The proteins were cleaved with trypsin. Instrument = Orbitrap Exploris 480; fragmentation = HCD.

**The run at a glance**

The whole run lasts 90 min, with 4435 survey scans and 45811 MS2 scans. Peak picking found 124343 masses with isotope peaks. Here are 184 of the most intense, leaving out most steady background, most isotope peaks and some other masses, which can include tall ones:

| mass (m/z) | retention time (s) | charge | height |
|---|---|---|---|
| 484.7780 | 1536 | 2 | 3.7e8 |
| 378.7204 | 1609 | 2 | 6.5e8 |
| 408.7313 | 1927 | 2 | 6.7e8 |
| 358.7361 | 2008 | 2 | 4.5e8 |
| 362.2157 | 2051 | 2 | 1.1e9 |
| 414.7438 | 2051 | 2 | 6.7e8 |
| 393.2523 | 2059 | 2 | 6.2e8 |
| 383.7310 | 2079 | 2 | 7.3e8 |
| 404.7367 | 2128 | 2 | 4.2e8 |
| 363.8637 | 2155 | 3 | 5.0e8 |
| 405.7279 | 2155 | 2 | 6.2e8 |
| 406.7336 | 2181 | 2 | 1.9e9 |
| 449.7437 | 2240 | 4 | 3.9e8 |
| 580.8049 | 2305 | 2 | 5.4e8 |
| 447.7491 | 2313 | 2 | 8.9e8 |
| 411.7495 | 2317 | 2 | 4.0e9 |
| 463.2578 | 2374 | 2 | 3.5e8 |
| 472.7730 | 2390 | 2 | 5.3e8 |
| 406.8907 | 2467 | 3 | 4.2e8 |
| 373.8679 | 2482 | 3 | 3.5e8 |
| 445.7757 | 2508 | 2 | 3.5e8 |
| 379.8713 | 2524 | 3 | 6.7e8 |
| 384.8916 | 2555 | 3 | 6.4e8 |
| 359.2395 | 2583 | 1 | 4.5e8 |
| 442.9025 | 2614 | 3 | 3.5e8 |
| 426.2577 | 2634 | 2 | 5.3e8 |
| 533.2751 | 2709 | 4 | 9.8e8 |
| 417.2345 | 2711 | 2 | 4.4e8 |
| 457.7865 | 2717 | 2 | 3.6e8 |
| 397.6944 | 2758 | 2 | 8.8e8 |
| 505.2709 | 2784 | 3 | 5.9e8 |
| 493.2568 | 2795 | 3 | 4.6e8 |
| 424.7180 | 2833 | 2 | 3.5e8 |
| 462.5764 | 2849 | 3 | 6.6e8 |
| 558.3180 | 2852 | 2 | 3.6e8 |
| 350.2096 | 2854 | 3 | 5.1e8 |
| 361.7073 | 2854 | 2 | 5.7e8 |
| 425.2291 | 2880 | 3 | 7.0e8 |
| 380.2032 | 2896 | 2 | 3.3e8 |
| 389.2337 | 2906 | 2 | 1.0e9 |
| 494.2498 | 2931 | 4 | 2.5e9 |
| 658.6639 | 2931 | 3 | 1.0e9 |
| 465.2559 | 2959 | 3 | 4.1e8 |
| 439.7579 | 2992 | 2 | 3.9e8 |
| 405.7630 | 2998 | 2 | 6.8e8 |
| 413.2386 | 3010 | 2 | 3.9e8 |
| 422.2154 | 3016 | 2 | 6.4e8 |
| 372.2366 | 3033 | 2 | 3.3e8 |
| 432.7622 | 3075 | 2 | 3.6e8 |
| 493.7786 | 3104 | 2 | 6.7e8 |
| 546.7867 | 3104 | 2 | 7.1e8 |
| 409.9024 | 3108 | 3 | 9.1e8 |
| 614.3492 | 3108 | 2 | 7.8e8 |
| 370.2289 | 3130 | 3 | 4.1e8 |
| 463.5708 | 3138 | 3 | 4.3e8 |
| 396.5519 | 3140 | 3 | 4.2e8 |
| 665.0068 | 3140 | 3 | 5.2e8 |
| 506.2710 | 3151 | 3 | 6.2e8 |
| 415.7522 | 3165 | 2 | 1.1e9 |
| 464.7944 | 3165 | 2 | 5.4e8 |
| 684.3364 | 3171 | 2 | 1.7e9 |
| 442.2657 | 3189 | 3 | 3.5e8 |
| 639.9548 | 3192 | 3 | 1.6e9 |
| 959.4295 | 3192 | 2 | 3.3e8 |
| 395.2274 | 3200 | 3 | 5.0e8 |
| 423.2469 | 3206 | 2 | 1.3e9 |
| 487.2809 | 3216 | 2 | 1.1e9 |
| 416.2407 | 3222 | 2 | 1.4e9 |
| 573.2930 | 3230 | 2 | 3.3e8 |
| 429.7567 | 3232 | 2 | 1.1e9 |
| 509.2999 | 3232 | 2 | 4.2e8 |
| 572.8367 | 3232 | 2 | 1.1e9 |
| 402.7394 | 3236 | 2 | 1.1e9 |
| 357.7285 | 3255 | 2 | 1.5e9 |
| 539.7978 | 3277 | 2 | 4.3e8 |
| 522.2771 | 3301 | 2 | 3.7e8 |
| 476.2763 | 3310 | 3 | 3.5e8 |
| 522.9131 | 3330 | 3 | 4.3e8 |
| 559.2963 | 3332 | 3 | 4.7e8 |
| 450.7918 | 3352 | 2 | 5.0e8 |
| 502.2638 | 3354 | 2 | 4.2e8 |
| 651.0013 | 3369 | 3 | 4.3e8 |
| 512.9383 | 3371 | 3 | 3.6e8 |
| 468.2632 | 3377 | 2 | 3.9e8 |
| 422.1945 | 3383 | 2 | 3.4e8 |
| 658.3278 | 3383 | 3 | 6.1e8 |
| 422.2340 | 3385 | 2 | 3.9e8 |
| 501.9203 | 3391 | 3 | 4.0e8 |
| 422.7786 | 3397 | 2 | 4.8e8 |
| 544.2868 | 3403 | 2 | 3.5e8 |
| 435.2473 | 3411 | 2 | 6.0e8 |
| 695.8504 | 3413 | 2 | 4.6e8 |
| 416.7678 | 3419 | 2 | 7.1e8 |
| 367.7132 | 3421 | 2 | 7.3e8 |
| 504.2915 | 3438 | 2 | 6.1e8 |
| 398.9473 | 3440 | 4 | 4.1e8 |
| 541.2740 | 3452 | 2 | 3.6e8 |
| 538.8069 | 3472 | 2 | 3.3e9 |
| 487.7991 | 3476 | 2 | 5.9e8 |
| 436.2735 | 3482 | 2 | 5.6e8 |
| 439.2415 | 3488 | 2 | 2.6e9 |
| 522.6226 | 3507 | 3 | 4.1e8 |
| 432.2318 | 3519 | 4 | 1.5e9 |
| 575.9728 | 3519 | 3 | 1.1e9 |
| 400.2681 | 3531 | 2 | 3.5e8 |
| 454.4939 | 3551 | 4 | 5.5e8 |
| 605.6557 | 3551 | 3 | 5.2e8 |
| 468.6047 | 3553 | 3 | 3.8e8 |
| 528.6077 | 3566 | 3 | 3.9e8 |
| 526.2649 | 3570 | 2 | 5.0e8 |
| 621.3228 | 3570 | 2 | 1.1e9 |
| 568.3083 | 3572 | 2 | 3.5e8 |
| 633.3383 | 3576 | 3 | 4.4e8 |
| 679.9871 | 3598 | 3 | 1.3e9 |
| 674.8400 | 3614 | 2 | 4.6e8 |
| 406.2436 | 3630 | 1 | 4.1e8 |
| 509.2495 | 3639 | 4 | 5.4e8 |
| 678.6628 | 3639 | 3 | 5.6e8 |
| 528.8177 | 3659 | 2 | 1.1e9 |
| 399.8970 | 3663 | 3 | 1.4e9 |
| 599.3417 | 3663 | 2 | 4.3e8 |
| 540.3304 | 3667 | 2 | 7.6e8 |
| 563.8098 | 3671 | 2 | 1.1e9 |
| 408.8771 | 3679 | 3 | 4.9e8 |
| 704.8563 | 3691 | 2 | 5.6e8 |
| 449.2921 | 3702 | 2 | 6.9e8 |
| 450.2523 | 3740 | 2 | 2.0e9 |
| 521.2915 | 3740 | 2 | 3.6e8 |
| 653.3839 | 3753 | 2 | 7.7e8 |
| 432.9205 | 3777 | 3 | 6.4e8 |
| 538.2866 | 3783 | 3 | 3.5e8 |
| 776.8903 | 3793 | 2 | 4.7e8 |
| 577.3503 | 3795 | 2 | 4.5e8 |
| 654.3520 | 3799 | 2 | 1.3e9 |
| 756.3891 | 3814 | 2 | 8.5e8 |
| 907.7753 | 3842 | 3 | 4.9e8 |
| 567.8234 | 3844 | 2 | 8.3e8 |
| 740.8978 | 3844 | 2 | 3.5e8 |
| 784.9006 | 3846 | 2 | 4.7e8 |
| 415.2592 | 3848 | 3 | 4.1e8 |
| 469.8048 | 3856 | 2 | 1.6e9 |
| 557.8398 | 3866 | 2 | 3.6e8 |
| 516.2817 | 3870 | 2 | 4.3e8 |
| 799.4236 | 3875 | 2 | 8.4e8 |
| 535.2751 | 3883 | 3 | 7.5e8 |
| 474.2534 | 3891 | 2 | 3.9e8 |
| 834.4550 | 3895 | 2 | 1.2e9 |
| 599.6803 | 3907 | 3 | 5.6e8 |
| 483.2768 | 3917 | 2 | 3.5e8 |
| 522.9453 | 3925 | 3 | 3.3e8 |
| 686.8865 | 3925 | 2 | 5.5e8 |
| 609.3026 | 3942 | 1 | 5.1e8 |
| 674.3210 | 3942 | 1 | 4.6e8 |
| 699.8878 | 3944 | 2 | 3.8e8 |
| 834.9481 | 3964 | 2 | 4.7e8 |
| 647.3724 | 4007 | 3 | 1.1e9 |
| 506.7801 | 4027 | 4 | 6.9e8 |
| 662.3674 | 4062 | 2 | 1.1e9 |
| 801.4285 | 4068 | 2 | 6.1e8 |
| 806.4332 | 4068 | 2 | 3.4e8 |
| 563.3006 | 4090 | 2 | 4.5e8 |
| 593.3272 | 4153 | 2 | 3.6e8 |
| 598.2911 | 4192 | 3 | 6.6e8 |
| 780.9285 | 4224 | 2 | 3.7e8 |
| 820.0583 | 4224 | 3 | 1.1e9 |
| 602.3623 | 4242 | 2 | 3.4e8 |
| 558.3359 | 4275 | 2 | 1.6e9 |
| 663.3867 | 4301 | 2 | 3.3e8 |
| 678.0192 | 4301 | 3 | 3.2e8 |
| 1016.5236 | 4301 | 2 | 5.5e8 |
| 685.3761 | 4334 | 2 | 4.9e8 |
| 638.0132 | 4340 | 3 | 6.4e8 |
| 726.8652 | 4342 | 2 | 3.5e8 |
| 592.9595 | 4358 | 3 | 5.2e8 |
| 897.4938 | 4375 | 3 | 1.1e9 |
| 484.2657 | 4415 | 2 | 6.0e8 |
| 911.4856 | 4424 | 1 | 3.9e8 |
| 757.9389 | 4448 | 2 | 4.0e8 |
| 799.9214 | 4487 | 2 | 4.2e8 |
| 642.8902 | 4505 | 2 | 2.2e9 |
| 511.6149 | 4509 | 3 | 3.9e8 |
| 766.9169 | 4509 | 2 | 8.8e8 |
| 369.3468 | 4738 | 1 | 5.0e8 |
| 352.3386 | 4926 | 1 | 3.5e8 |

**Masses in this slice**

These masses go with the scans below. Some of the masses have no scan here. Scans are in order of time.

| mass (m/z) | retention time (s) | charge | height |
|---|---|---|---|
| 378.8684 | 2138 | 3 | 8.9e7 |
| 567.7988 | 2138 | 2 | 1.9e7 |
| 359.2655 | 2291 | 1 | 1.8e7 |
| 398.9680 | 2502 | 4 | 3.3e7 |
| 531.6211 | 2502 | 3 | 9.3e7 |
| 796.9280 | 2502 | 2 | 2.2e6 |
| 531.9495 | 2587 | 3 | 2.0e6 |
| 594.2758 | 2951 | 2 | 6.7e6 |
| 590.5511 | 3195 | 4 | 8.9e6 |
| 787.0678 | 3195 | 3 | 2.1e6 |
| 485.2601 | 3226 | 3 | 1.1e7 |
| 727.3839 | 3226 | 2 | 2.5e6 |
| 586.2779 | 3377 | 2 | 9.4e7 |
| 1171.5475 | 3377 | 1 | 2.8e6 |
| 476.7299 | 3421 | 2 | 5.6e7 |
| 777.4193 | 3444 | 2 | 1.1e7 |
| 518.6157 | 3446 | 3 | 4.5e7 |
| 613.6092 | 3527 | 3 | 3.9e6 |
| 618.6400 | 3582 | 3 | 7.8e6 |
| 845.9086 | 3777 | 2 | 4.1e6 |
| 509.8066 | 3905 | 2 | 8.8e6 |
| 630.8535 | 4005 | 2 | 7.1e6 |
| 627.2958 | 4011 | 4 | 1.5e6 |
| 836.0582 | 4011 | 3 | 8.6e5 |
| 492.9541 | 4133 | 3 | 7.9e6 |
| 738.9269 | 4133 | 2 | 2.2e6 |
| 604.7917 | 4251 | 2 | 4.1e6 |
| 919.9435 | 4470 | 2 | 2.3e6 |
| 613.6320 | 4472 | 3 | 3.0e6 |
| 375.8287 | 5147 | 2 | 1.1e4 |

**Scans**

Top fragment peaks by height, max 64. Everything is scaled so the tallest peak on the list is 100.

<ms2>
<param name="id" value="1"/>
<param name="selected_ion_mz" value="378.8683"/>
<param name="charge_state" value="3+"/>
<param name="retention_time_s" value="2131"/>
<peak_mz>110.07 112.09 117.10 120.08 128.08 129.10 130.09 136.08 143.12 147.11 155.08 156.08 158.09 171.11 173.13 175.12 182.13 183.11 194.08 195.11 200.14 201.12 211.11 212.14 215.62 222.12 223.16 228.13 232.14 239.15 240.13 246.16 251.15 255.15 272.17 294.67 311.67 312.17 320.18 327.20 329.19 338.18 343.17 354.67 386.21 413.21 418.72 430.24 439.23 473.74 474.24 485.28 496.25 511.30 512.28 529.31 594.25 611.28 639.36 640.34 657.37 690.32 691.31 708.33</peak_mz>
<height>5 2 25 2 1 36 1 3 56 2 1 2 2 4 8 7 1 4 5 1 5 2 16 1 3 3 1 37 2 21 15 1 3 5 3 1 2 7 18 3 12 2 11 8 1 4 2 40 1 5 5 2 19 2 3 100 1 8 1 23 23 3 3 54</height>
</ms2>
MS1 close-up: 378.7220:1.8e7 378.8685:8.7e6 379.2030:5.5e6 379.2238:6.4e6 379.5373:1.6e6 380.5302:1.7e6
Sequence: GIQKPDGTYR - 99%
Peak assignments: 112.09 = immonium R-NH3 | 136.08 = immonium Y | 143.12 = a2 | 158.09 = y1-NH3 | 171.11 = b2 | 175.12 = y1 | 338.18 = y2 | 354.67 = y6^2+ | 418.72 = y7^2+ | 439.23 = y3 | 473.74 = y8-H2O^2+ | 474.24 = y8-NH3^2+ | 496.25 = y4 | 594.25 = y5-NH3 | 611.28 = y5 | 690.32 = y6-H2O | 691.31 = y6-NH3 | 708.33 = y6

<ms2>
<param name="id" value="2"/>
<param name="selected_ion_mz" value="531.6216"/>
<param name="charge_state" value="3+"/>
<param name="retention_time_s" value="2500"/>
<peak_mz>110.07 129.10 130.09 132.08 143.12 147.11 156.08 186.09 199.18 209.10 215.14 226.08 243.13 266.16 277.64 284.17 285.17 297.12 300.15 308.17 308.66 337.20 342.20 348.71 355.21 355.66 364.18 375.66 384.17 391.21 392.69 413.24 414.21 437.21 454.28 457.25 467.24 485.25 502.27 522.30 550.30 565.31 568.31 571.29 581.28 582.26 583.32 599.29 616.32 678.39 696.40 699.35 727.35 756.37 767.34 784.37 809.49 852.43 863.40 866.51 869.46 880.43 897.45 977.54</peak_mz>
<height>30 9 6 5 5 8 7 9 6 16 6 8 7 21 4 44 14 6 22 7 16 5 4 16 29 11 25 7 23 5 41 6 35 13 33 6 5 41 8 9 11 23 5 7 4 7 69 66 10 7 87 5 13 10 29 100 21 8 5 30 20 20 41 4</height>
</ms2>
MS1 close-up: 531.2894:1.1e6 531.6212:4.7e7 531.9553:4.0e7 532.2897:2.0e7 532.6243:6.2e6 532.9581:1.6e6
Sequence: RQEANQGLIEVAHK - 99%
Peak assignments: 110.07 = immonium H | 129.10 = y1-H2O | 130.09 = y1-NH3 | 147.11 = y1 | 186.09 = internal-AN | 209.10 = internal-AH | 215.14 = internal-IE-CO | 243.13 = internal-IE | 266.16 = y2-H2O | 284.17 = y2 | 285.17 = b2 | 300.15 = b5^2+ | 308.17 = internal-VAH | 337.20 = y3-H2O | 342.20 = internal-IEV | 348.71 = y6^2+ | 355.21 = y3 | 355.66 = b6-NH3^2+ | 364.18 = b6^2+ | 384.17 = b7-NH3^2+ | 392.69 = b7^2+ | 413.24 = internal-GLIE | 414.21 = b3 | 437.21 = internal-EVAH | 454.28 = y4 | 457.25 = a4 | 467.24 = b4-H2O | 485.25 = b4 | 565.31 = y5-H2O | 571.29 = a5 | 581.28 = b5-H2O | 582.26 = b5-NH3 | 583.32 = y5 | 599.29 = b5 | 678.39 = y6-H2O | 696.40 = y6 | 699.35 = a6 | 727.35 = b6 | 756.37 = a7 | 767.34 = b7-NH3 | 784.37 = b7 | 809.49 = y7 | 866.51 = y8 | 869.46 = a8 | 880.43 = b8-NH3 | 897.45 = b8 | 977.54 = y9-NH3

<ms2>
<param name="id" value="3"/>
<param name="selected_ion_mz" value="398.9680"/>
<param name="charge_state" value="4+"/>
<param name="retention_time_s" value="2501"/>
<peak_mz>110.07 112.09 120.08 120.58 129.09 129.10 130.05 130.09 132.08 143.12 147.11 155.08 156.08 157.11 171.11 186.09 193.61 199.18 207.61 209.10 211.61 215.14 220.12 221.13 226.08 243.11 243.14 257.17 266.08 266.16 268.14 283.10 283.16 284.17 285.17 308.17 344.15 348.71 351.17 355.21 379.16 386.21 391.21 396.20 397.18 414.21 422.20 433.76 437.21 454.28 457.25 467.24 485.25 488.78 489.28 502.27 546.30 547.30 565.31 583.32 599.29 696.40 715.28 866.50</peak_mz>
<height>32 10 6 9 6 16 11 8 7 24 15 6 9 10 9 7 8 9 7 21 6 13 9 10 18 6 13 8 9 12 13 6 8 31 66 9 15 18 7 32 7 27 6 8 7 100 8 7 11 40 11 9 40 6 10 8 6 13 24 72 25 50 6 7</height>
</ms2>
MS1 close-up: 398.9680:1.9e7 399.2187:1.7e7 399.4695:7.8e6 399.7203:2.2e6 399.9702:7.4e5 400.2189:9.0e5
The same neutral mass as scan 2, in a different charge state and at about the same time. Recurring here: that scan's y1, y2, y3, y4, y5, y6, y6^2+ and y8.
Sequence: RQEANQGLIEVAHK - 99%
Peak assignments: 110.07 = immonium H | 112.09 = immonium R-NH3 | 129.10 = y1-H2O | 130.09 = y1-NH3 | 143.12 = internal-GL-CO | 147.11 = y1 | 171.11 = internal-GL | 186.09 = internal-AN | 207.61 = b3^2+ | 209.10 = internal-AH | 215.14 = internal-IE-CO | 243.11 = internal-NQ | 243.14 = internal-IE | 257.17 = a2 | 266.16 = y2-H2O | 268.14 = b2-NH3 | 283.16 = y5-H2O^2+ | 284.17 = y2 | 285.17 = b2 | 308.17 = internal-VAH | 348.71 = y6^2+ | 355.21 = y3 | 386.21 = a3 | 396.20 = b3-H2O | 397.18 = b3-NH3 | 414.21 = b3 | 433.76 = y8^2+ | 437.21 = internal-EVAH | 454.28 = y4 | 457.25 = a4 | 467.24 = b4-H2O | 485.25 = b4 | 488.78 = y9-H2O^2+ | 489.28 = y9-NH3^2+ | 546.30 = y10-NH3^2+ | 565.31 = y5-H2O | 583.32 = y5 | 599.29 = b5 | 696.40 = y6 | 866.50 = y8

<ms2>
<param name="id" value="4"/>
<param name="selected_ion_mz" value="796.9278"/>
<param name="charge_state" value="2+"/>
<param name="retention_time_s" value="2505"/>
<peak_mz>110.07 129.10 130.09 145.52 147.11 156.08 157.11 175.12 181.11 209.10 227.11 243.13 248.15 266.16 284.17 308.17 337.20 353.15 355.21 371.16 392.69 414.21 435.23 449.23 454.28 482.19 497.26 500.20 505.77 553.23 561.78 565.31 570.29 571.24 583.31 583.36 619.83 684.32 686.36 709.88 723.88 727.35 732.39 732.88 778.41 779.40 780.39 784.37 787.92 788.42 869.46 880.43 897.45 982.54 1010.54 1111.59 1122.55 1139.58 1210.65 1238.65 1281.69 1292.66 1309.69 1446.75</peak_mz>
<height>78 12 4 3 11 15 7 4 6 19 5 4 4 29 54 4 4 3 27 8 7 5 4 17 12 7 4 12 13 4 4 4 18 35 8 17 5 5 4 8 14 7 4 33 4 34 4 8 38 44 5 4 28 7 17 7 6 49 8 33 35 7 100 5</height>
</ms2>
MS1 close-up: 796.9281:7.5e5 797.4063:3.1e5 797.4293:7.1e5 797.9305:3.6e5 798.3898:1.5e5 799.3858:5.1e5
The same neutral mass as scan 3, at another charge and at about the same time. Recurring here: scan 3's b3, y1, y2, y3 and y4.
Sequence: RQEANQGLIEVAHK - 99%
Peak assignments: 110.07 = immonium H | 129.10 = y1-H2O | 130.09 = y1-NH3 | 147.11 = y1 | 181.11 = internal-AH-CO | 209.10 = internal-AH | 243.13 = internal-IE | 266.16 = y2-H2O | 284.17 = y2 | 308.17 = internal-VAH | 337.20 = y3-H2O | 355.21 = y3 | 392.69 = b7^2+ | 414.21 = b3 | 449.23 = b8^2+ | 454.28 = y4 | 497.26 = b9-NH3^2+ | 505.77 = b9^2+ | 561.78 = b10-NH3^2+ | 565.31 = y5-H2O | 570.29 = b10^2+ | 619.83 = b11^2+ | 709.88 = y13-H2O^2+ | 723.88 = b13^2+ | 727.35 = b6 | 784.37 = b7 | 787.92 = prec-H2O^2+ | 788.42 = prec-NH3^2+ | 869.46 = a8 | 880.43 = b8-NH3 | 897.45 = b8 | 982.54 = a9 | 1010.54 = b9 | 1111.59 = a10 | 1122.55 = b10-NH3 | 1139.58 = b10 | 1210.65 = a11 | 1238.65 = b11 | 1281.69 = a12 | 1292.66 = b12-NH3 | 1309.69 = b12 | 1446.75 = b13

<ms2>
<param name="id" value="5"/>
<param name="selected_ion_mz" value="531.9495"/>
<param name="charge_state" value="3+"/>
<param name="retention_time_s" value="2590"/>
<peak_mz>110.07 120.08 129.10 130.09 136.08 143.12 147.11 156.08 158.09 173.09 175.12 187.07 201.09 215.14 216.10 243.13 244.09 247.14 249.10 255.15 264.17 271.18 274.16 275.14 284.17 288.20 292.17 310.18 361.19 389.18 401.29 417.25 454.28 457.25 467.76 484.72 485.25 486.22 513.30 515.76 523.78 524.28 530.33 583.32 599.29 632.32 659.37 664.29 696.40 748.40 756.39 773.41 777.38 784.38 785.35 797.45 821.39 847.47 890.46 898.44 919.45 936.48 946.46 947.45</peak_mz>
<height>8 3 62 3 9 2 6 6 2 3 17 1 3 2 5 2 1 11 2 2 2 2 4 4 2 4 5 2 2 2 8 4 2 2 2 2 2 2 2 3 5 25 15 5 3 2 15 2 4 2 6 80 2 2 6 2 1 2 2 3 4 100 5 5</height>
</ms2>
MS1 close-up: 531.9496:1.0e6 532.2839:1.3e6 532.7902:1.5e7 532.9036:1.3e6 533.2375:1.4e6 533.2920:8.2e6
Relative to scan 2, the neutral mass is about 0.98 Da heavier. Shared peaks include scan 2's b4, b5, y1, y2, y4, y5 and y6. Shifted by that mass: scan 2's b7 to 785.35, b8 to 898.44.
Sequence: RQEANQ[Deamidated]GLIEVAHK - 80% / RQEAN[Deamidated]QGLIEVAHK - 10%
Peak assignments under the best match: 110.07 = immonium H | 129.10 = y1-H2O | 130.09 = y1-NH3 | 147.11 = y1 | 284.17 = y2 | 292.17 = y5^2+ | 454.28 = y4 | 485.25 = b4 | 583.32 = y5 | 599.29 = b5 | 696.40 = y6 | 785.35 = b7 | 898.44 = b8

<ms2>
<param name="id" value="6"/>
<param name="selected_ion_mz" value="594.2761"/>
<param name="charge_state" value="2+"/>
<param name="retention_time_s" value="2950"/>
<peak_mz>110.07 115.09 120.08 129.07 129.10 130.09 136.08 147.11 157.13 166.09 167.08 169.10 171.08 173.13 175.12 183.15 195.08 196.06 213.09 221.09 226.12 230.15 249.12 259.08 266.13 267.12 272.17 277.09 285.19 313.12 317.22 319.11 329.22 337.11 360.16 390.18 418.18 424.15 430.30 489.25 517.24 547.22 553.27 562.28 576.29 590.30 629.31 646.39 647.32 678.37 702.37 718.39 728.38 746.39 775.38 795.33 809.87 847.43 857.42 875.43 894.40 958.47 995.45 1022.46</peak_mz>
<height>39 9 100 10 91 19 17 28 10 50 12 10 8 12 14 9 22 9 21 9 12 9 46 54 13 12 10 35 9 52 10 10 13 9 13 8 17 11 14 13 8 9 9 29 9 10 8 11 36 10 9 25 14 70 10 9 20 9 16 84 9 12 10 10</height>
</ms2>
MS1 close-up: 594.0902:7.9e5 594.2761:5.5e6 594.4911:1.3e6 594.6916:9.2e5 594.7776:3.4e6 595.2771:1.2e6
Sequence: KTVC[Carbamidomethyl]TGVEM[Oxidation]F - 99%
Peak assignments: 120.08 = immonium F | 166.09 = y1 | 230.15 = b2 | 249.12 = y2-CH4SO | 313.12 = y2 | 319.11 = internal-C[Carbamidomethyl]TG | 329.22 = b3 | 418.18 = internal-VC[Carbamidomethyl]TG | 424.15 = y3-H2O | 489.25 = b4 | 562.28 = prec-CH4SO^2+ | 590.30 = b5 | 629.31 = b6-H2O | 647.32 = b6 | 718.39 = a7 | 728.38 = b7-H2O | 746.39 = b7 | 795.33 = y7-CH4SO | 847.43 = a8 | 857.42 = b8-H2O | 875.43 = b8 | 894.40 = y8-CH4SO | 958.47 = b9-CH4SO | 995.45 = y9-CH4SO | 1022.46 = b9

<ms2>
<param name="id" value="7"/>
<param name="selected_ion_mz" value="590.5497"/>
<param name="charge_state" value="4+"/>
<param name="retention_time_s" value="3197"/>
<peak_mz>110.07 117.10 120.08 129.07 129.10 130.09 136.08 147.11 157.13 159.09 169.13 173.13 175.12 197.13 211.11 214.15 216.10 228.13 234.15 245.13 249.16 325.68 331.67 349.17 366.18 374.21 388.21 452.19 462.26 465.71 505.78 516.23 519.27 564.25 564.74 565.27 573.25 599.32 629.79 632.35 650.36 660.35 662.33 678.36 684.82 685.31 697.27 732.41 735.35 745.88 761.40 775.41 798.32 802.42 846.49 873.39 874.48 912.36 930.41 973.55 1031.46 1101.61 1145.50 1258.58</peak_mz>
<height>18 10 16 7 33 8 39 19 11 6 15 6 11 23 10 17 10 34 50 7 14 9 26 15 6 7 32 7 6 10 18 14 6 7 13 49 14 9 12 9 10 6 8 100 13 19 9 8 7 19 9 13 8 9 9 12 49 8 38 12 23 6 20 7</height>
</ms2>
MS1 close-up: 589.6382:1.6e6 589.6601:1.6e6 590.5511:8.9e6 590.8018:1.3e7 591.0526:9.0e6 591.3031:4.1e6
Sequence: IAQHDIPVVQINTGGGC[Carbamidomethyl]HLDSK - 99%
Peak assignments: 110.07 = immonium H | 129.10 = y1-H2O | 130.09 = y1-NH3 | 147.11 = y1 | 157.13 = a2 | 169.13 = internal-PV-CO | 197.13 = internal-PV | 216.10 = internal-NT | 228.13 = internal-VQ | 234.15 = y2 | 349.17 = y3 | 366.18 = internal-HDI | 388.21 = b7^2+ | 452.19 = internal-AQHD | 462.26 = y4 | 465.71 = y9^2+ | 516.23 = y10^2+ | 564.25 = y11-H2O^2+ | 564.74 = y11-NH3^2+ | 565.27 = b5 | 573.25 = y11^2+ | 599.32 = y5 | 629.79 = y12^2+ | 650.36 = a6 | 660.35 = b6-H2O | 678.36 = b6 | 684.82 = y13-H2O^2+ | 685.31 = y13-NH3^2+ | 775.41 = b7 | 846.49 = a8 | 873.39 = y8 | 874.48 = b8 | 930.41 = y9 | 973.55 = b9 | 1031.46 = y10 | 1101.61 = b10 | 1145.50 = y11 | 1258.58 = y12

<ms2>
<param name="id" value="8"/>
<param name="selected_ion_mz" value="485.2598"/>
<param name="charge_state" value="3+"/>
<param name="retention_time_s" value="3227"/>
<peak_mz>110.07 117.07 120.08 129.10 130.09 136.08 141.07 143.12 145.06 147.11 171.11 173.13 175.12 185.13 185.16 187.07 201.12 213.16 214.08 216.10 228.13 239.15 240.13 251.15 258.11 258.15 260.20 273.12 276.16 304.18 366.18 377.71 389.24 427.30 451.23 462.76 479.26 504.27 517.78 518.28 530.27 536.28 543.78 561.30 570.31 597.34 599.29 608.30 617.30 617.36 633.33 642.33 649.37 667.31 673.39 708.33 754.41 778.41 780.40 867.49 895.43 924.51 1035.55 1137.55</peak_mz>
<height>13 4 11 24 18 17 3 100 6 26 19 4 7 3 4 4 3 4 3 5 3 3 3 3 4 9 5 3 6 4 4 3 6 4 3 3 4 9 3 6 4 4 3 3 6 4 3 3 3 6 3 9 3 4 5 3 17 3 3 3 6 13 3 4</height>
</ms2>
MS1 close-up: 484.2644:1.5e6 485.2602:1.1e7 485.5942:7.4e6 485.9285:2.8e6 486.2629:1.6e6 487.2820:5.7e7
Sequence: GLGSSQGIHIDIEK - 99%
Peak assignments: 110.07 = immonium H | 117.07 = internal-GS-CO | 129.10 = y1-H2O | 130.09 = y1-NH3 | 143.12 = a2 | 145.06 = internal-GS | 147.11 = y1 | 171.11 = b2 | 216.10 = internal-SQ | 228.13 = b3 | 251.15 = internal-IH | 258.15 = y2-H2O | 273.12 = internal-SQG | 276.16 = y2 | 366.18 = internal-HID | 377.71 = y6^2+ | 389.24 = y3 | 462.76 = y8^2+ | 479.26 = prec-H2O^3+ | 504.27 = y4 | 517.78 = y9-H2O^2+ | 518.28 = y9-NH3^2+ | 561.30 = y10-H2O^2+ | 570.31 = y10^2+ | 617.36 = y5 | 633.33 = y12-H2O^2+ | 642.33 = y12^2+ | 754.41 = y6 | 867.49 = y7 | 924.51 = y8 | 1035.55 = y9-NH3

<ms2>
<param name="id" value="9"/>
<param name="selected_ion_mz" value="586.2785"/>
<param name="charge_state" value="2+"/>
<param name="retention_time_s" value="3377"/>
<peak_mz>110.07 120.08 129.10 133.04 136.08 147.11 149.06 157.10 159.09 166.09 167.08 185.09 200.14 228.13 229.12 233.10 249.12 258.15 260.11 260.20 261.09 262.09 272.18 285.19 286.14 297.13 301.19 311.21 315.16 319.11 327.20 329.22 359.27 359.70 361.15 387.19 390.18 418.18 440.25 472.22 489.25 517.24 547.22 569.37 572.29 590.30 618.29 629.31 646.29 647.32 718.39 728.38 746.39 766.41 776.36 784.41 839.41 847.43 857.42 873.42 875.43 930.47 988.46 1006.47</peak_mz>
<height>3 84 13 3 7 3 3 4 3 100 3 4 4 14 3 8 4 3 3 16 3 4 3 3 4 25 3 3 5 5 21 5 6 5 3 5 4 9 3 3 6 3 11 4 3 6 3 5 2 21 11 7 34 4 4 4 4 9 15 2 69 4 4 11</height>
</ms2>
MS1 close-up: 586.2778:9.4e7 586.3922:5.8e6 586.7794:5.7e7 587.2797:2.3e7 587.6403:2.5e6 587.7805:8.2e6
Against scan 6, this peptide measures about 16.00 Da lighter. Shared peaks include scan 6's b3, b4, b5, b6, b7, b8 and y1. Shifted by that mass: scan 6's b9 to 1006.47, y2 to 297.13.
Sequence: KTVC[Carbamidomethyl]TGVEMF - 99%
Peak assignments: 120.08 = immonium F | 129.10 = internal-GV-CO | 133.04 = immonium C(cam) | 157.10 = internal-GV | 166.09 = y1 | 229.12 = internal-VE | 233.10 = internal-EM-CO | 258.15 = internal-TGV | 260.11 = internal-VC[Carbamidomethyl] | 261.09 = internal-EM | 262.09 = internal-C[Carbamidomethyl]T | 286.14 = internal-GVE | 297.13 = y2 | 311.21 = b3-H2O | 315.16 = b6-H2O^2+ | 319.11 = internal-C[Carbamidomethyl]TG | 329.22 = b3 | 361.15 = internal-TVC[Carbamidomethyl] | 387.19 = internal-TGVE | 418.18 = internal-VC[Carbamidomethyl]TG | 472.22 = b4-NH3 | 489.25 = b4 | 572.29 = b5-H2O | 590.30 = b5 | 629.31 = b6-H2O | 647.32 = b6 | 718.39 = a7 | 728.38 = b7-H2O | 746.39 = b7 | 847.43 = a8 | 857.42 = b8-H2O | 875.43 = b8 | 988.46 = b9-H2O | 1006.47 = b9

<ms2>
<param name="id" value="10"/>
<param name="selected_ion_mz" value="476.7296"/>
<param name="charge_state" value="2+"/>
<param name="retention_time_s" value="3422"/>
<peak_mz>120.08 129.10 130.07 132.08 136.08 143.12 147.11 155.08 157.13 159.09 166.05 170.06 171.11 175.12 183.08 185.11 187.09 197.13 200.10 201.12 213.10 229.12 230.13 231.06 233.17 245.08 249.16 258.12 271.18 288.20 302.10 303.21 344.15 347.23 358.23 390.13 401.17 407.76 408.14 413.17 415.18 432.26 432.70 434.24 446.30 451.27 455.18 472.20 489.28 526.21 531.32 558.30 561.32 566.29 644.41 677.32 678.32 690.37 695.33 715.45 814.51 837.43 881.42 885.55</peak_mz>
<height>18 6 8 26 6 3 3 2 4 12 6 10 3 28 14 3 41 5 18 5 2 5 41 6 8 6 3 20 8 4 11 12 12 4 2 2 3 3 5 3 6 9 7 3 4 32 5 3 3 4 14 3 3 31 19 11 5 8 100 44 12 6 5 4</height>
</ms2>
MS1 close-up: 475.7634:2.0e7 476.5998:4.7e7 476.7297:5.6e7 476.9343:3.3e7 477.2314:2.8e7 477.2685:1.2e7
Sequence: AWEDYIR - 99%
Peak assignments: 136.08 = immonium Y | 159.09 = immonium W | 175.12 = y1 | 230.13 = a2 | 245.08 = internal-ED | 258.12 = b2 | 271.18 = y2-NH3 | 288.20 = y2 | 390.13 = internal-EDY-H2O | 408.14 = internal-EDY | 432.70 = y6-NH3^2+ | 434.24 = y3-NH3 | 451.27 = y3 | 566.29 = y4 | 677.32 = y5-H2O | 695.33 = y5 | 881.42 = y6
Likely interfering peptide: AQLDDAVALVEKR [z=3] - 200.10 = b2 | 303.21 = y2 | 432.26 = y3 | 531.32 = y4 | 644.41 = y5 | 715.45 = y6 | 814.51 = y7 | 885.55 = y8

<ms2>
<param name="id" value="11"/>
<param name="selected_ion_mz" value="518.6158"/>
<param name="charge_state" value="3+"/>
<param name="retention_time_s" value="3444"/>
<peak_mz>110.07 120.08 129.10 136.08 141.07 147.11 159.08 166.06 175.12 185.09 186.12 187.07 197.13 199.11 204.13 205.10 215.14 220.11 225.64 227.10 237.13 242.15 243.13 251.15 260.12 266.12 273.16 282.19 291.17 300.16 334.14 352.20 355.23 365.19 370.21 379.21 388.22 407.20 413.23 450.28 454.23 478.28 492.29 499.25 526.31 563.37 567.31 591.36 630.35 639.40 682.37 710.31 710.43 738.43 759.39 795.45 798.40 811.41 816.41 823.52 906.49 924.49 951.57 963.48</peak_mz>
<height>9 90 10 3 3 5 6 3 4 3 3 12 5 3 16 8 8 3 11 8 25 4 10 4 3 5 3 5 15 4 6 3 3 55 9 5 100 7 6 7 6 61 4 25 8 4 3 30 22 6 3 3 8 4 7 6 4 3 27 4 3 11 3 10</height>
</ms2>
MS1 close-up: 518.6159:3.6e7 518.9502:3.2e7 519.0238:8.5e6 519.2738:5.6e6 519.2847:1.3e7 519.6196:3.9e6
Sequence: VHQIIFGELEPSGK - 99%
Peak assignments: 110.07 = immonium H | 120.08 = immonium F | 129.10 = y1-H2O | 147.11 = y1 | 159.08 = internal-GE-CO | 185.09 = internal-PS | 186.12 = y2-H2O | 187.07 = internal-GE | 199.11 = internal-EP-CO | 204.13 = y2 | 205.10 = internal-FG | 215.14 = internal-EL-CO | 227.10 = internal-EP | 237.13 = b2 | 242.15 = internal-QI | 243.13 = internal-EL | 266.12 = internal-HQ | 273.16 = y3-H2O | 291.17 = y3 | 300.16 = internal-GEL | 334.14 = internal-FGE | 355.23 = internal-QII | 365.19 = b3 | 370.21 = y4-H2O | 379.21 = internal-HQI | 388.22 = y4 | 450.28 = a4 | 478.28 = b4 | 492.29 = internal-HQII | 499.25 = y5-H2O | 563.37 = a5 | 591.36 = b5 | 630.35 = y6 | 738.43 = b6 | 759.39 = y7 | 795.45 = b7 | 798.40 = y8-H2O | 816.41 = y8 | 906.49 = b8-H2O | 924.49 = b8 | 963.48 = y9
Likely interfering peptide: LHEGDTGSPEVQIAILTHR [z=4] - 175.12 = y1 | 251.15 = b2 | 413.23 = y3 | 526.31 = y4 | 639.40 = y5 | 710.31 = b7 | 710.43 = y6 | 823.52 = y7 | 951.57 = y8

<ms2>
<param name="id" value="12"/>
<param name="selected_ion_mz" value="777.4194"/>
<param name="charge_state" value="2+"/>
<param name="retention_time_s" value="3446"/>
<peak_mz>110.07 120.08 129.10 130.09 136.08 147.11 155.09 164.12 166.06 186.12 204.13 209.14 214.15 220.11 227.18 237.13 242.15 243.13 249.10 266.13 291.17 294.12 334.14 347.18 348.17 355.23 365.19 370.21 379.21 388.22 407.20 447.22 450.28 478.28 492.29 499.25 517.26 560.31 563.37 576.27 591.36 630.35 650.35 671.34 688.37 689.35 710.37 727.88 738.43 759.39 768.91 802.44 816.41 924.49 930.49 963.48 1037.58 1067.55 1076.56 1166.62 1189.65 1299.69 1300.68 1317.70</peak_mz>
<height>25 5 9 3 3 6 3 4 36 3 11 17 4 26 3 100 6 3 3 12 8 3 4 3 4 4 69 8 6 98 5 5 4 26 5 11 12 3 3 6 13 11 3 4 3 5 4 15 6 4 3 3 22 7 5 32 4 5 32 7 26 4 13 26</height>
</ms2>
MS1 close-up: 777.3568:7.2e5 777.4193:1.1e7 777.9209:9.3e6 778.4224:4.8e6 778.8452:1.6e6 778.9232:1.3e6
Same neutral mass as scan 11, at another charge and at about the same time. Recurring here: that scan's y1, y2, y3, y4, y6, y7, y8 and y9.
Sequence: VHQIIFGELEPSGK - 99%
Peak assignments: 110.07 = immonium H | 120.08 = immonium F | 129.10 = y1-H2O | 130.09 = y1-NH3 | 147.11 = y1 | 186.12 = y2-H2O | 204.13 = y2 | 209.14 = a2 | 214.15 = internal-QI-CO | 227.18 = internal-II | 237.13 = b2 | 242.15 = internal-QI | 243.13 = internal-EL | 266.13 = internal-HQ | 291.17 = y3 | 334.14 = internal-FGE | 347.18 = b3-H2O | 348.17 = b3-NH3 | 355.23 = internal-QII | 365.19 = b3 | 370.21 = y4-H2O | 379.21 = internal-HQI | 388.22 = y4 | 447.22 = internal-IFGE | 450.28 = a4 | 478.28 = b4 | 492.29 = internal-HQII | 499.25 = y5-H2O | 517.26 = y5 | 563.37 = a5 | 591.36 = b5 | 630.35 = y6 | 650.35 = y12-H2O^2+ | 727.88 = y13^2+ | 738.43 = b6 | 759.39 = y7 | 768.91 = prec-NH3^2+ | 816.41 = y8 | 924.49 = b8 | 963.48 = y9 | 1037.58 = b9 | 1076.56 = y10 | 1166.62 = b10 | 1189.65 = y11 | 1299.69 = y12-H2O | 1300.68 = y12-NH3 | 1317.70 = y12

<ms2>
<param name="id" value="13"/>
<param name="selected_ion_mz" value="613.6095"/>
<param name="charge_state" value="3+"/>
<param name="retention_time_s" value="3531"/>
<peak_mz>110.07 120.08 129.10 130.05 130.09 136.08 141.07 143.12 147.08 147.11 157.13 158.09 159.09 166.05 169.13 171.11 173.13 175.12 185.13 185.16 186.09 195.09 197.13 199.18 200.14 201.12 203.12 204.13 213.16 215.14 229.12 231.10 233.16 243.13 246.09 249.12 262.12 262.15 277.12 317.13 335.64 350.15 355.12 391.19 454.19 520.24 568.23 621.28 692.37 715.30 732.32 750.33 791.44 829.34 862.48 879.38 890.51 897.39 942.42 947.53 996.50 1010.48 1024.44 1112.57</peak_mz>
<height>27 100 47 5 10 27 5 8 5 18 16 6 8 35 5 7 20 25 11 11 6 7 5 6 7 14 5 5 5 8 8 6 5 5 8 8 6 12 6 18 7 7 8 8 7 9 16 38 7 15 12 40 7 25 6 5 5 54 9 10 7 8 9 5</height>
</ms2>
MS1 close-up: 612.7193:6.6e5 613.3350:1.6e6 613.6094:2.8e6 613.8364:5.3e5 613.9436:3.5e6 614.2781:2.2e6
Sequence: GHC[Carbamidomethyl]VNFNIFETEESR - 99%
Peak assignments: 110.07 = immonium H | 120.08 = immonium F | 158.09 = y1-NH3 | 175.12 = y1 | 195.09 = b2 | 231.10 = internal-ET | 249.12 = internal-FE-CO | 262.12 = internal-NF | 262.15 = y2 | 277.12 = internal-FE | 355.12 = b3 | 391.19 = y3 | 454.19 = b4 | 520.24 = y4 | 568.23 = b5 | 621.28 = y5 | 715.30 = b6 | 732.32 = y6-H2O | 750.33 = y6 | 829.34 = b7 | 879.38 = y7-H2O | 897.39 = y7 | 942.42 = b8 | 1010.48 = y8

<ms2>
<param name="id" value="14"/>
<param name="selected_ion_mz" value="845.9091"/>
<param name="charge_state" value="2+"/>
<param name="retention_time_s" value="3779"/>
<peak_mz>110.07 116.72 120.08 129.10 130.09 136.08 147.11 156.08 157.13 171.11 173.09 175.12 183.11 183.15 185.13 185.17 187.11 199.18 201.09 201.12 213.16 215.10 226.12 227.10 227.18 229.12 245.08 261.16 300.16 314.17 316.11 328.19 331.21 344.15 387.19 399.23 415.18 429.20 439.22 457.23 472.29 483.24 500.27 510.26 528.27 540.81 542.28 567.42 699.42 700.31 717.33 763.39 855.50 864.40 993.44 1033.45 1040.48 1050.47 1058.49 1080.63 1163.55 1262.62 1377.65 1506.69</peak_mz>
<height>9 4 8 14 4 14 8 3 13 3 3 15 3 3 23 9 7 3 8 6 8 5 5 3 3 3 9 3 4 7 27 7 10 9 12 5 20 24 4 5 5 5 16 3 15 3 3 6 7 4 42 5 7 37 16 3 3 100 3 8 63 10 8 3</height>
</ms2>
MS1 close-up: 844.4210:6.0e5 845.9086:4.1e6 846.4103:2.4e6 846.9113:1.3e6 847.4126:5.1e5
Sequence: IAEDVLGEFPC[Carbamidomethyl]EGVR - 99%
Peak assignments: 120.08 = immonium F | 157.13 = a2 | 171.11 = internal-LG | 175.12 = y1 | 185.13 = b2 | 185.17 = internal-VL-CO | 187.11 = internal-DV-CO | 201.09 = internal-AE | 213.16 = internal-VL | 215.10 = internal-DV | 245.08 = internal-ED | 300.16 = internal-LGE | 314.17 = b3 | 316.11 = internal-AED | 328.19 = internal-DVL | 331.21 = y3 | 344.15 = internal-EDV | 399.23 = internal-VLGE | 415.18 = internal-AEDV | 429.20 = b4 | 457.23 = internal-EDVL | 500.27 = a5 | 510.26 = b5-H2O | 528.27 = b5 | 700.31 = y6-NH3 | 717.33 = y6 | 864.40 = y7 | 993.44 = y8 | 1033.45 = y9-NH3 | 1050.47 = y9 | 1163.55 = y10 | 1262.62 = y11 | 1377.65 = y12 | 1506.69 = y13
Likely interfering peptide: TAGQSHFESLIEGTPQGVGGIPISR [z=3] - 173.09 = b2 | 472.29 = y4 | 699.42 = y7 | 855.50 = y9 | 1058.49 = b10

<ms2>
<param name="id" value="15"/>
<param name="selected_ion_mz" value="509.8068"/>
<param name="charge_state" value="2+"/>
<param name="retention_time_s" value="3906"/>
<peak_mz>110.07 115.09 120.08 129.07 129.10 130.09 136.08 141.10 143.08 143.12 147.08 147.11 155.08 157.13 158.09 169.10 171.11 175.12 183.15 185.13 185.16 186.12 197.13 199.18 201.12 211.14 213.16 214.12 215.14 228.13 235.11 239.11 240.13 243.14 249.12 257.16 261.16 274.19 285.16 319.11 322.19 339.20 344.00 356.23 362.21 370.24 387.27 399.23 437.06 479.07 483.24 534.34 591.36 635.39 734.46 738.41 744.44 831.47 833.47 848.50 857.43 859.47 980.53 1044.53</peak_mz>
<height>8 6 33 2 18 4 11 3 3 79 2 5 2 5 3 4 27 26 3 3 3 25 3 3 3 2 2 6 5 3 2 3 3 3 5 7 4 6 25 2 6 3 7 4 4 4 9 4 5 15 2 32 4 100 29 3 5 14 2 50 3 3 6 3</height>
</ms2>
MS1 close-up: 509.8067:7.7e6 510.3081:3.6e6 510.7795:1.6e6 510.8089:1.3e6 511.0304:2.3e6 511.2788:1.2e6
Sequence: GLNVTFLVR - 99%
Peak assignments: 120.08 = immonium F | 143.12 = a2 | 158.09 = y1-NH3 | 171.11 = b2 | 175.12 = y1 | 185.16 = internal-LV-CO | 186.12 = internal-NV-CO | 201.12 = internal-VT | 213.16 = internal-LV | 214.12 = internal-NV | 228.13 = internal-LN | 249.12 = internal-TF | 257.16 = a3 | 261.16 = internal-FL | 274.19 = y2 | 285.16 = b3 | 362.21 = internal-TFL | 370.24 = y3-NH3 | 387.27 = y3 | 534.34 = y4 | 635.39 = y5 | 734.46 = y6 | 831.47 = y7-NH3 | 848.50 = y7

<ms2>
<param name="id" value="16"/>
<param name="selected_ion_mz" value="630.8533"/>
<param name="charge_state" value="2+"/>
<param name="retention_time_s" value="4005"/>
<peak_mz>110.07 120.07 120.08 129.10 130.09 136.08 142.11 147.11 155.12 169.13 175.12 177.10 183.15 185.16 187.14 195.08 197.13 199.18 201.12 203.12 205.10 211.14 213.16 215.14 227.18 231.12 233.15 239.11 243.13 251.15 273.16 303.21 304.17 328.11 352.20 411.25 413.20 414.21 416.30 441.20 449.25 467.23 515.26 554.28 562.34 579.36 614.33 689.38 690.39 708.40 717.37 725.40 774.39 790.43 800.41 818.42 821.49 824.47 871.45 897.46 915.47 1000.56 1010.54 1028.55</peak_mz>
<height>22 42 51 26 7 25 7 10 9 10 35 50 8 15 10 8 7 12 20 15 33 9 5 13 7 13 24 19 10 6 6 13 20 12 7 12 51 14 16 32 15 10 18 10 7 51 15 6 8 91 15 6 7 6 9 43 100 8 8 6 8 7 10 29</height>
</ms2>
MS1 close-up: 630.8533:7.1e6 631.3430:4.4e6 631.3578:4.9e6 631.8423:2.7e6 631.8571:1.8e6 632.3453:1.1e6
Sequence: GFVYIHTPIIT - 99%
Peak assignments: 110.07 = immonium H | 120.07 = y1 | 120.08 = immonium F | 136.08 = immonium Y | 177.10 = a2 | 205.10 = b2 | 215.14 = y2-H2O | 233.15 = y2 | 304.17 = b3 | 352.20 = internal-IHT | 414.21 = internal-YIH | 449.25 = internal-IHTP | 467.23 = b4 | 515.26 = internal-YIHT | 689.38 = a6 | 717.37 = b6 | 790.43 = a7 | 800.41 = b7-H2O | 818.42 = b7 | 897.46 = b8-H2O | 915.47 = b8 | 1000.56 = a9 | 1010.54 = b9-H2O | 1028.55 = b9

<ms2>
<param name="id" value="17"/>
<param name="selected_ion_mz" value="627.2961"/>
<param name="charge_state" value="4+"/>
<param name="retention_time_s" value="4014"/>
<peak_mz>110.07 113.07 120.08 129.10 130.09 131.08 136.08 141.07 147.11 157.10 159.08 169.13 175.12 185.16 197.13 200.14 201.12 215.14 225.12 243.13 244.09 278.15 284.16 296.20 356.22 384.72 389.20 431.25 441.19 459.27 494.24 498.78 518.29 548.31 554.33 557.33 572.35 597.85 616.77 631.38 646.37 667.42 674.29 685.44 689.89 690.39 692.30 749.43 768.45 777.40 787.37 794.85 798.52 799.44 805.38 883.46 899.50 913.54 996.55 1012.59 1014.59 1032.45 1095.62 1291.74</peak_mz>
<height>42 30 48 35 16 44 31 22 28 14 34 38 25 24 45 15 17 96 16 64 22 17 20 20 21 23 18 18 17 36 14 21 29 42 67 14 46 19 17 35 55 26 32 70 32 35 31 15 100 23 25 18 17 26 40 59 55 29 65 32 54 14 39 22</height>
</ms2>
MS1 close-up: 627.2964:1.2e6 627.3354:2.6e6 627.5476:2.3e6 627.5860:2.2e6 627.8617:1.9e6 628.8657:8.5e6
Sequence: EYRENLLENIAEHDEELMMK - 90%
Peak assignments: 110.07 = immonium H | 129.10 = y1-H2O | 130.09 = y1-NH3 | 136.08 = immonium Y | 147.11 = y1 | 278.15 = y2 | 616.77 = y10^2+ | 674.29 = b5-H2O | 692.30 = b5 | 794.85 = y13^2+ | 805.38 = b6 | 1032.45 = y8
Likely interfering peptide: ELLMTLPGVGPK [z=2] - 243.13 = b2 | 356.22 = b3 | 554.33 = y6 | 667.42 = y7 | 899.50 = y9 | 1012.59 = y10

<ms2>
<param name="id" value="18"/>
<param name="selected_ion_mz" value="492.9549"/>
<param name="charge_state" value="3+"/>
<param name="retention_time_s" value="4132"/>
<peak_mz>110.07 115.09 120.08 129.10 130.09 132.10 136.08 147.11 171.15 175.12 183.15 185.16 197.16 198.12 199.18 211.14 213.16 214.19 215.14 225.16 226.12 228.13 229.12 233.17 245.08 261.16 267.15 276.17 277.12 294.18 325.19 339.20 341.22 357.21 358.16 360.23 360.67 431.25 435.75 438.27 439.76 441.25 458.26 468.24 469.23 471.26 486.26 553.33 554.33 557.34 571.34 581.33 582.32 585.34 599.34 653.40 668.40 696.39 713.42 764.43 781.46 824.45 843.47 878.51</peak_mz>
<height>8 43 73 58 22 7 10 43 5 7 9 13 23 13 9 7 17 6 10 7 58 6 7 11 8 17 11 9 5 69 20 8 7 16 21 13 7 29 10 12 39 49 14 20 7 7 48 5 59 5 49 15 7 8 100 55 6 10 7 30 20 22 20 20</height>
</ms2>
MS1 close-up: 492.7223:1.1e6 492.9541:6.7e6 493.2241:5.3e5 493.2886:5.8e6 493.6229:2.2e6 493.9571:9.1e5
Sequence: KLDEIPQVLFFK - 99%
Peak assignments: 120.08 = immonium F | 129.10 = y1-H2O | 130.09 = y1-NH3 | 147.11 = y1 | 183.15 = internal-IP-CO | 185.16 = internal-VL-CO | 198.12 = internal-PQ-CO | 211.14 = internal-IP | 213.16 = internal-VL | 214.19 = a2 | 225.16 = b2-NH3 | 226.12 = internal-PQ | 228.13 = internal-QV | 229.12 = internal-LD | 233.17 = internal-LF-CO | 245.08 = internal-DE | 261.16 = internal-LF | 276.17 = y2-H2O | 294.18 = y2 | 325.19 = internal-PQV | 339.20 = b3-H2O | 341.22 = internal-QVL | 357.21 = b3 | 358.16 = internal-LDE | 360.23 = internal-VLF | 431.25 = y7-NH3^2+ | 438.27 = internal-IPQV | 439.76 = y7^2+ | 441.25 = y3 | 458.26 = a4 | 468.24 = b4-H2O | 469.23 = b4-NH3 | 486.26 = b4 | 554.33 = y4 | 571.34 = a5 | 581.33 = b5-H2O | 585.34 = internal-PQVLF | 599.34 = b5 | 653.40 = y5 | 668.40 = a6 | 696.39 = b6 | 764.43 = y6-NH3 | 781.46 = y6 | 824.45 = b7 | 878.51 = y7

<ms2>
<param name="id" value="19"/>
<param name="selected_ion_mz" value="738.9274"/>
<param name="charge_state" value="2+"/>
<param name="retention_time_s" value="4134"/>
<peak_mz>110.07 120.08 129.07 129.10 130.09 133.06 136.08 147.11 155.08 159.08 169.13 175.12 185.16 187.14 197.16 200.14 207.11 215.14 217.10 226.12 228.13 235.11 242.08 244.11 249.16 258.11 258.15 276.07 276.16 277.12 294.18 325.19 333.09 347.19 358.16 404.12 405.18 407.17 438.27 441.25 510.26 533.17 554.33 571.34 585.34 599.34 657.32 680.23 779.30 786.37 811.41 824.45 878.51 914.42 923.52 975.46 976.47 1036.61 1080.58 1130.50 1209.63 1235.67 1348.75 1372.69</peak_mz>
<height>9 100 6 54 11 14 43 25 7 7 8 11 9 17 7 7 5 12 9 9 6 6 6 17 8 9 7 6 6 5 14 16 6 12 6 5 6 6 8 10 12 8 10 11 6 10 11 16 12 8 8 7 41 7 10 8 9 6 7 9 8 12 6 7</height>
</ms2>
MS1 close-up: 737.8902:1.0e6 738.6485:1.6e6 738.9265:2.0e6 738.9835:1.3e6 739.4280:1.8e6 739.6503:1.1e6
Same neutral mass as scan 18, at another charge and at about the same time. The peaks in common include scan 18's b5, b7, y1, y2, y3, y4 and y7.
Sequence: KLDEIPQVLFFK - 99%
Peak assignments: 120.08 = immonium F | 129.10 = y1-H2O | 130.09 = y1-NH3 | 147.11 = y1 | 294.18 = y2 | 325.19 = internal-PQV | 358.16 = internal-LDE | 438.27 = internal-IPQV | 441.25 = y3 | 554.33 = y4 | 571.34 = a5 | 585.34 = internal-PQVLF | 599.34 = b5 | 824.45 = b7 | 878.51 = y7 | 923.52 = b8 | 1036.61 = b9 | 1235.67 = y10 | 1348.75 = y11

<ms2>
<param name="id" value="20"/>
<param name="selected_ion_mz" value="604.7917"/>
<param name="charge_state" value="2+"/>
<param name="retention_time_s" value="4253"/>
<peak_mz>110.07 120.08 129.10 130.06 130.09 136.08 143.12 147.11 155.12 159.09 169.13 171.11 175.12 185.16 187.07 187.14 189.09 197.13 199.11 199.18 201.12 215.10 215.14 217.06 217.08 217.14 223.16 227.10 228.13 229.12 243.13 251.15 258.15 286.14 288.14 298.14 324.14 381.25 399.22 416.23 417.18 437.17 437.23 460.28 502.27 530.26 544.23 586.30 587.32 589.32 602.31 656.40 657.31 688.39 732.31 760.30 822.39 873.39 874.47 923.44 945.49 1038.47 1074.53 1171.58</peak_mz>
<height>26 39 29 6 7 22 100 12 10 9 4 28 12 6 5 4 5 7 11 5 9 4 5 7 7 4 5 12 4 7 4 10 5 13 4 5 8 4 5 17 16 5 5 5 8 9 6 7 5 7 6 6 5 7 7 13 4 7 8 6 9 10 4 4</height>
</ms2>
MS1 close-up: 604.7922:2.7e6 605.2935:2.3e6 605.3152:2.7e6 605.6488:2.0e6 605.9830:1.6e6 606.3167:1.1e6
Sequence: AVDTGYWHLF - 98%
Peak assignments: 110.07 = immonium H | 120.08 = immonium F | 136.08 = immonium Y | 143.12 = a2 | 159.09 = immonium W | 171.11 = b2 | 189.09 = internal-DT-CO | 215.10 = internal-VD | 217.08 = internal-DT | 223.16 = internal-HL-CO | 251.15 = internal-HL | 258.15 = a3 | 286.14 = b3 | 324.14 = internal-WH | 416.23 = y3 | 437.17 = internal-DTGY | 437.23 = internal-WHL | 544.23 = internal-GYWH | 602.31 = y4 | 822.39 = y6 | 923.44 = y7 | 1038.47 = y8

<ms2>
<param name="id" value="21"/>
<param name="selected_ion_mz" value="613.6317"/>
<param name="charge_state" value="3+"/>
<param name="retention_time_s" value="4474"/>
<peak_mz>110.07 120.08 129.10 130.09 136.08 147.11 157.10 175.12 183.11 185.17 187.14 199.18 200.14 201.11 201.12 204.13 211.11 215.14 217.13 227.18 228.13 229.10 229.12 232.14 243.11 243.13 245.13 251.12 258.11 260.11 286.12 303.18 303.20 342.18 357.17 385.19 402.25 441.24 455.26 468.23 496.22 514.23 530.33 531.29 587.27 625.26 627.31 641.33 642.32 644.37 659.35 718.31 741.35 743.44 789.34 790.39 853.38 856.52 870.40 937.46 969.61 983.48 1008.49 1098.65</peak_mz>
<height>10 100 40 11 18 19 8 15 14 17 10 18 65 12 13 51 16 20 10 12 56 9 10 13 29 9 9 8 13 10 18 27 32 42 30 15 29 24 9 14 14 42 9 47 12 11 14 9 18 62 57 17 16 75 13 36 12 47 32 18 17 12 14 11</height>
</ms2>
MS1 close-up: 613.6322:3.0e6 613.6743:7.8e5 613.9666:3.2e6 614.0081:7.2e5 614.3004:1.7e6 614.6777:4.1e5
Sequence: ITDQEMLAFMQEVAGR - 99%
Peak assignments: 120.08 = immonium F | 175.12 = y1 | 187.14 = a2 | 215.14 = b2 | 228.13 = internal-VAG | 232.14 = y2 | 303.18 = y3 | 357.17 = internal-QEV | 402.25 = y4 | 531.29 = y5 | 587.27 = b5 | 641.33 = y6-H2O | 642.32 = y6-NH3 | 659.35 = y6 | 718.31 = b6 | 790.39 = y7 | 937.46 = y8 | 1008.49 = y9

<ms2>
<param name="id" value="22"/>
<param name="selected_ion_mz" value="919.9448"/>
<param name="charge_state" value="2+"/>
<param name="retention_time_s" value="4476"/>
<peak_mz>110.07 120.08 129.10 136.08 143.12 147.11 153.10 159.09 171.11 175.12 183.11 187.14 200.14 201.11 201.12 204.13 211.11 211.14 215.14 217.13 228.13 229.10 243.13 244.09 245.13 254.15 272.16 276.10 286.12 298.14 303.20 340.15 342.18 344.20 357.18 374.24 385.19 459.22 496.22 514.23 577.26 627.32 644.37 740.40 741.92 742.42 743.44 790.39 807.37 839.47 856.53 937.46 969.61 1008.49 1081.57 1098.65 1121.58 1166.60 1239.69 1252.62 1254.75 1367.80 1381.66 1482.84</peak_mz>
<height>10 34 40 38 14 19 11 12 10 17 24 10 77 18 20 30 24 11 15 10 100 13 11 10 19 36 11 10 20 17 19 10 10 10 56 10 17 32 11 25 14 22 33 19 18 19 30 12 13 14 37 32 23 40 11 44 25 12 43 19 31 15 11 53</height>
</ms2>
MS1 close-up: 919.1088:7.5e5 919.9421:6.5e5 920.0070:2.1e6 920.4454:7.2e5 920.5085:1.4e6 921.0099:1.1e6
The same neutral mass as scan 21, in a different charge state and at about the same time. Shared peaks include that scan's b2, y1, y7, y8 and y9.
Sequence: ITDQEMLAFMQEVAGR - 90%
Peak assignments: 120.08 = immonium F | 175.12 = y1 | 187.14 = a2 | 215.14 = b2 | 790.39 = y7 | 937.46 = y8 | 1008.49 = y9 | 1121.58 = y10 | 1252.62 = y11 | 1381.66 = y12

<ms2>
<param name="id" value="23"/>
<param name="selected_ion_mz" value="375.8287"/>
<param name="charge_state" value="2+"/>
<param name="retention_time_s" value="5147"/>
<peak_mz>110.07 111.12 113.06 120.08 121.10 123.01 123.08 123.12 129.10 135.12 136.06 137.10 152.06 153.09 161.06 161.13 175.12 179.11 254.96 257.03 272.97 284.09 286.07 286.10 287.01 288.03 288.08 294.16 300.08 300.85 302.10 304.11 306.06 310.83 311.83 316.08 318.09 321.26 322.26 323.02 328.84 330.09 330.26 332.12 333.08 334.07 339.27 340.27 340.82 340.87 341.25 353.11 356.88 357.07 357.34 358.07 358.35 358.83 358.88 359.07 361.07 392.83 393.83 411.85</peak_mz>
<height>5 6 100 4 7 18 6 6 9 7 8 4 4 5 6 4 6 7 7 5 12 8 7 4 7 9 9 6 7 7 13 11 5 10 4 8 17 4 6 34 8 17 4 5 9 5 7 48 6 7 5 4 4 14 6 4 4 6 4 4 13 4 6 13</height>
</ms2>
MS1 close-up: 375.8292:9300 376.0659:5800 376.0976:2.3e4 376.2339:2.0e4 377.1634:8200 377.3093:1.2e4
Sequence: none found

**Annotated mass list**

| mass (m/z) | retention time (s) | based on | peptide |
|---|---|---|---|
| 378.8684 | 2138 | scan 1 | GIQKPDGTYR |
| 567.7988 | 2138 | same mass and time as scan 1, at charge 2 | GIQKPDGTYR |
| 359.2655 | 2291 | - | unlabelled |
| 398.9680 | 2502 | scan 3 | RQEANQGLIEVAHK |
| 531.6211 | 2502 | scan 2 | RQEANQGLIEVAHK |
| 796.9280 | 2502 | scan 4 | RQEANQGLIEVAHK |
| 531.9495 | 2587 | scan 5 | RQEANQ[Deamidated]GLIEVAHK (site uncertain) |
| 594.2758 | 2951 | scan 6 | KTVC[Carbamidomethyl]TGVEM[Oxidation]F |
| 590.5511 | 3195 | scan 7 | IAQHDIPVVQINTGGGC[Carbamidomethyl]HLDSK |
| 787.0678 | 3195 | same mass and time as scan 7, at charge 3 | IAQHDIPVVQINTGGGC[Carbamidomethyl]HLDSK |
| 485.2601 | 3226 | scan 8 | GLGSSQGIHIDIEK |
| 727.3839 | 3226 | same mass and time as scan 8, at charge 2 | GLGSSQGIHIDIEK |
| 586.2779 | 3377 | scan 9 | KTVC[Carbamidomethyl]TGVEMF |
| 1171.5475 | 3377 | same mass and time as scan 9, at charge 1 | KTVC[Carbamidomethyl]TGVEMF |
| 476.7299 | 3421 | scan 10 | AWEDYIR |
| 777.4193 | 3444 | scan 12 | VHQIIFGELEPSGK |
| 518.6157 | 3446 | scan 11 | VHQIIFGELEPSGK |
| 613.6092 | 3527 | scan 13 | GHC[Carbamidomethyl]VNFNIFETEESR |
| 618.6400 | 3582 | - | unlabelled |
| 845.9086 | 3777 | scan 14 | IAEDVLGEFPC[Carbamidomethyl]EGVR |
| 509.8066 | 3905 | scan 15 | GLNVTFLVR |
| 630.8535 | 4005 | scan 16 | GFVYIHTPIIT |
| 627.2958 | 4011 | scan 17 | EYRENLLENIAEHDEELMMK |
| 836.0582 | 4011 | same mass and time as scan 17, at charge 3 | EYRENLLENIAEHDEELMMK |
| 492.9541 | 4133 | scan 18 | KLDEIPQVLFFK |
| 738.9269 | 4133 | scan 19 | KLDEIPQVLFFK |
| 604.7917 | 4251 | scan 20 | AVDTGYWHLF |
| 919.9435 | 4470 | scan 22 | ITDQEMLAFMQEVAGR |
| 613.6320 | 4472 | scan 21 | ITDQEMLAFMQEVAGR |
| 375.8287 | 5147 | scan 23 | unlabelled |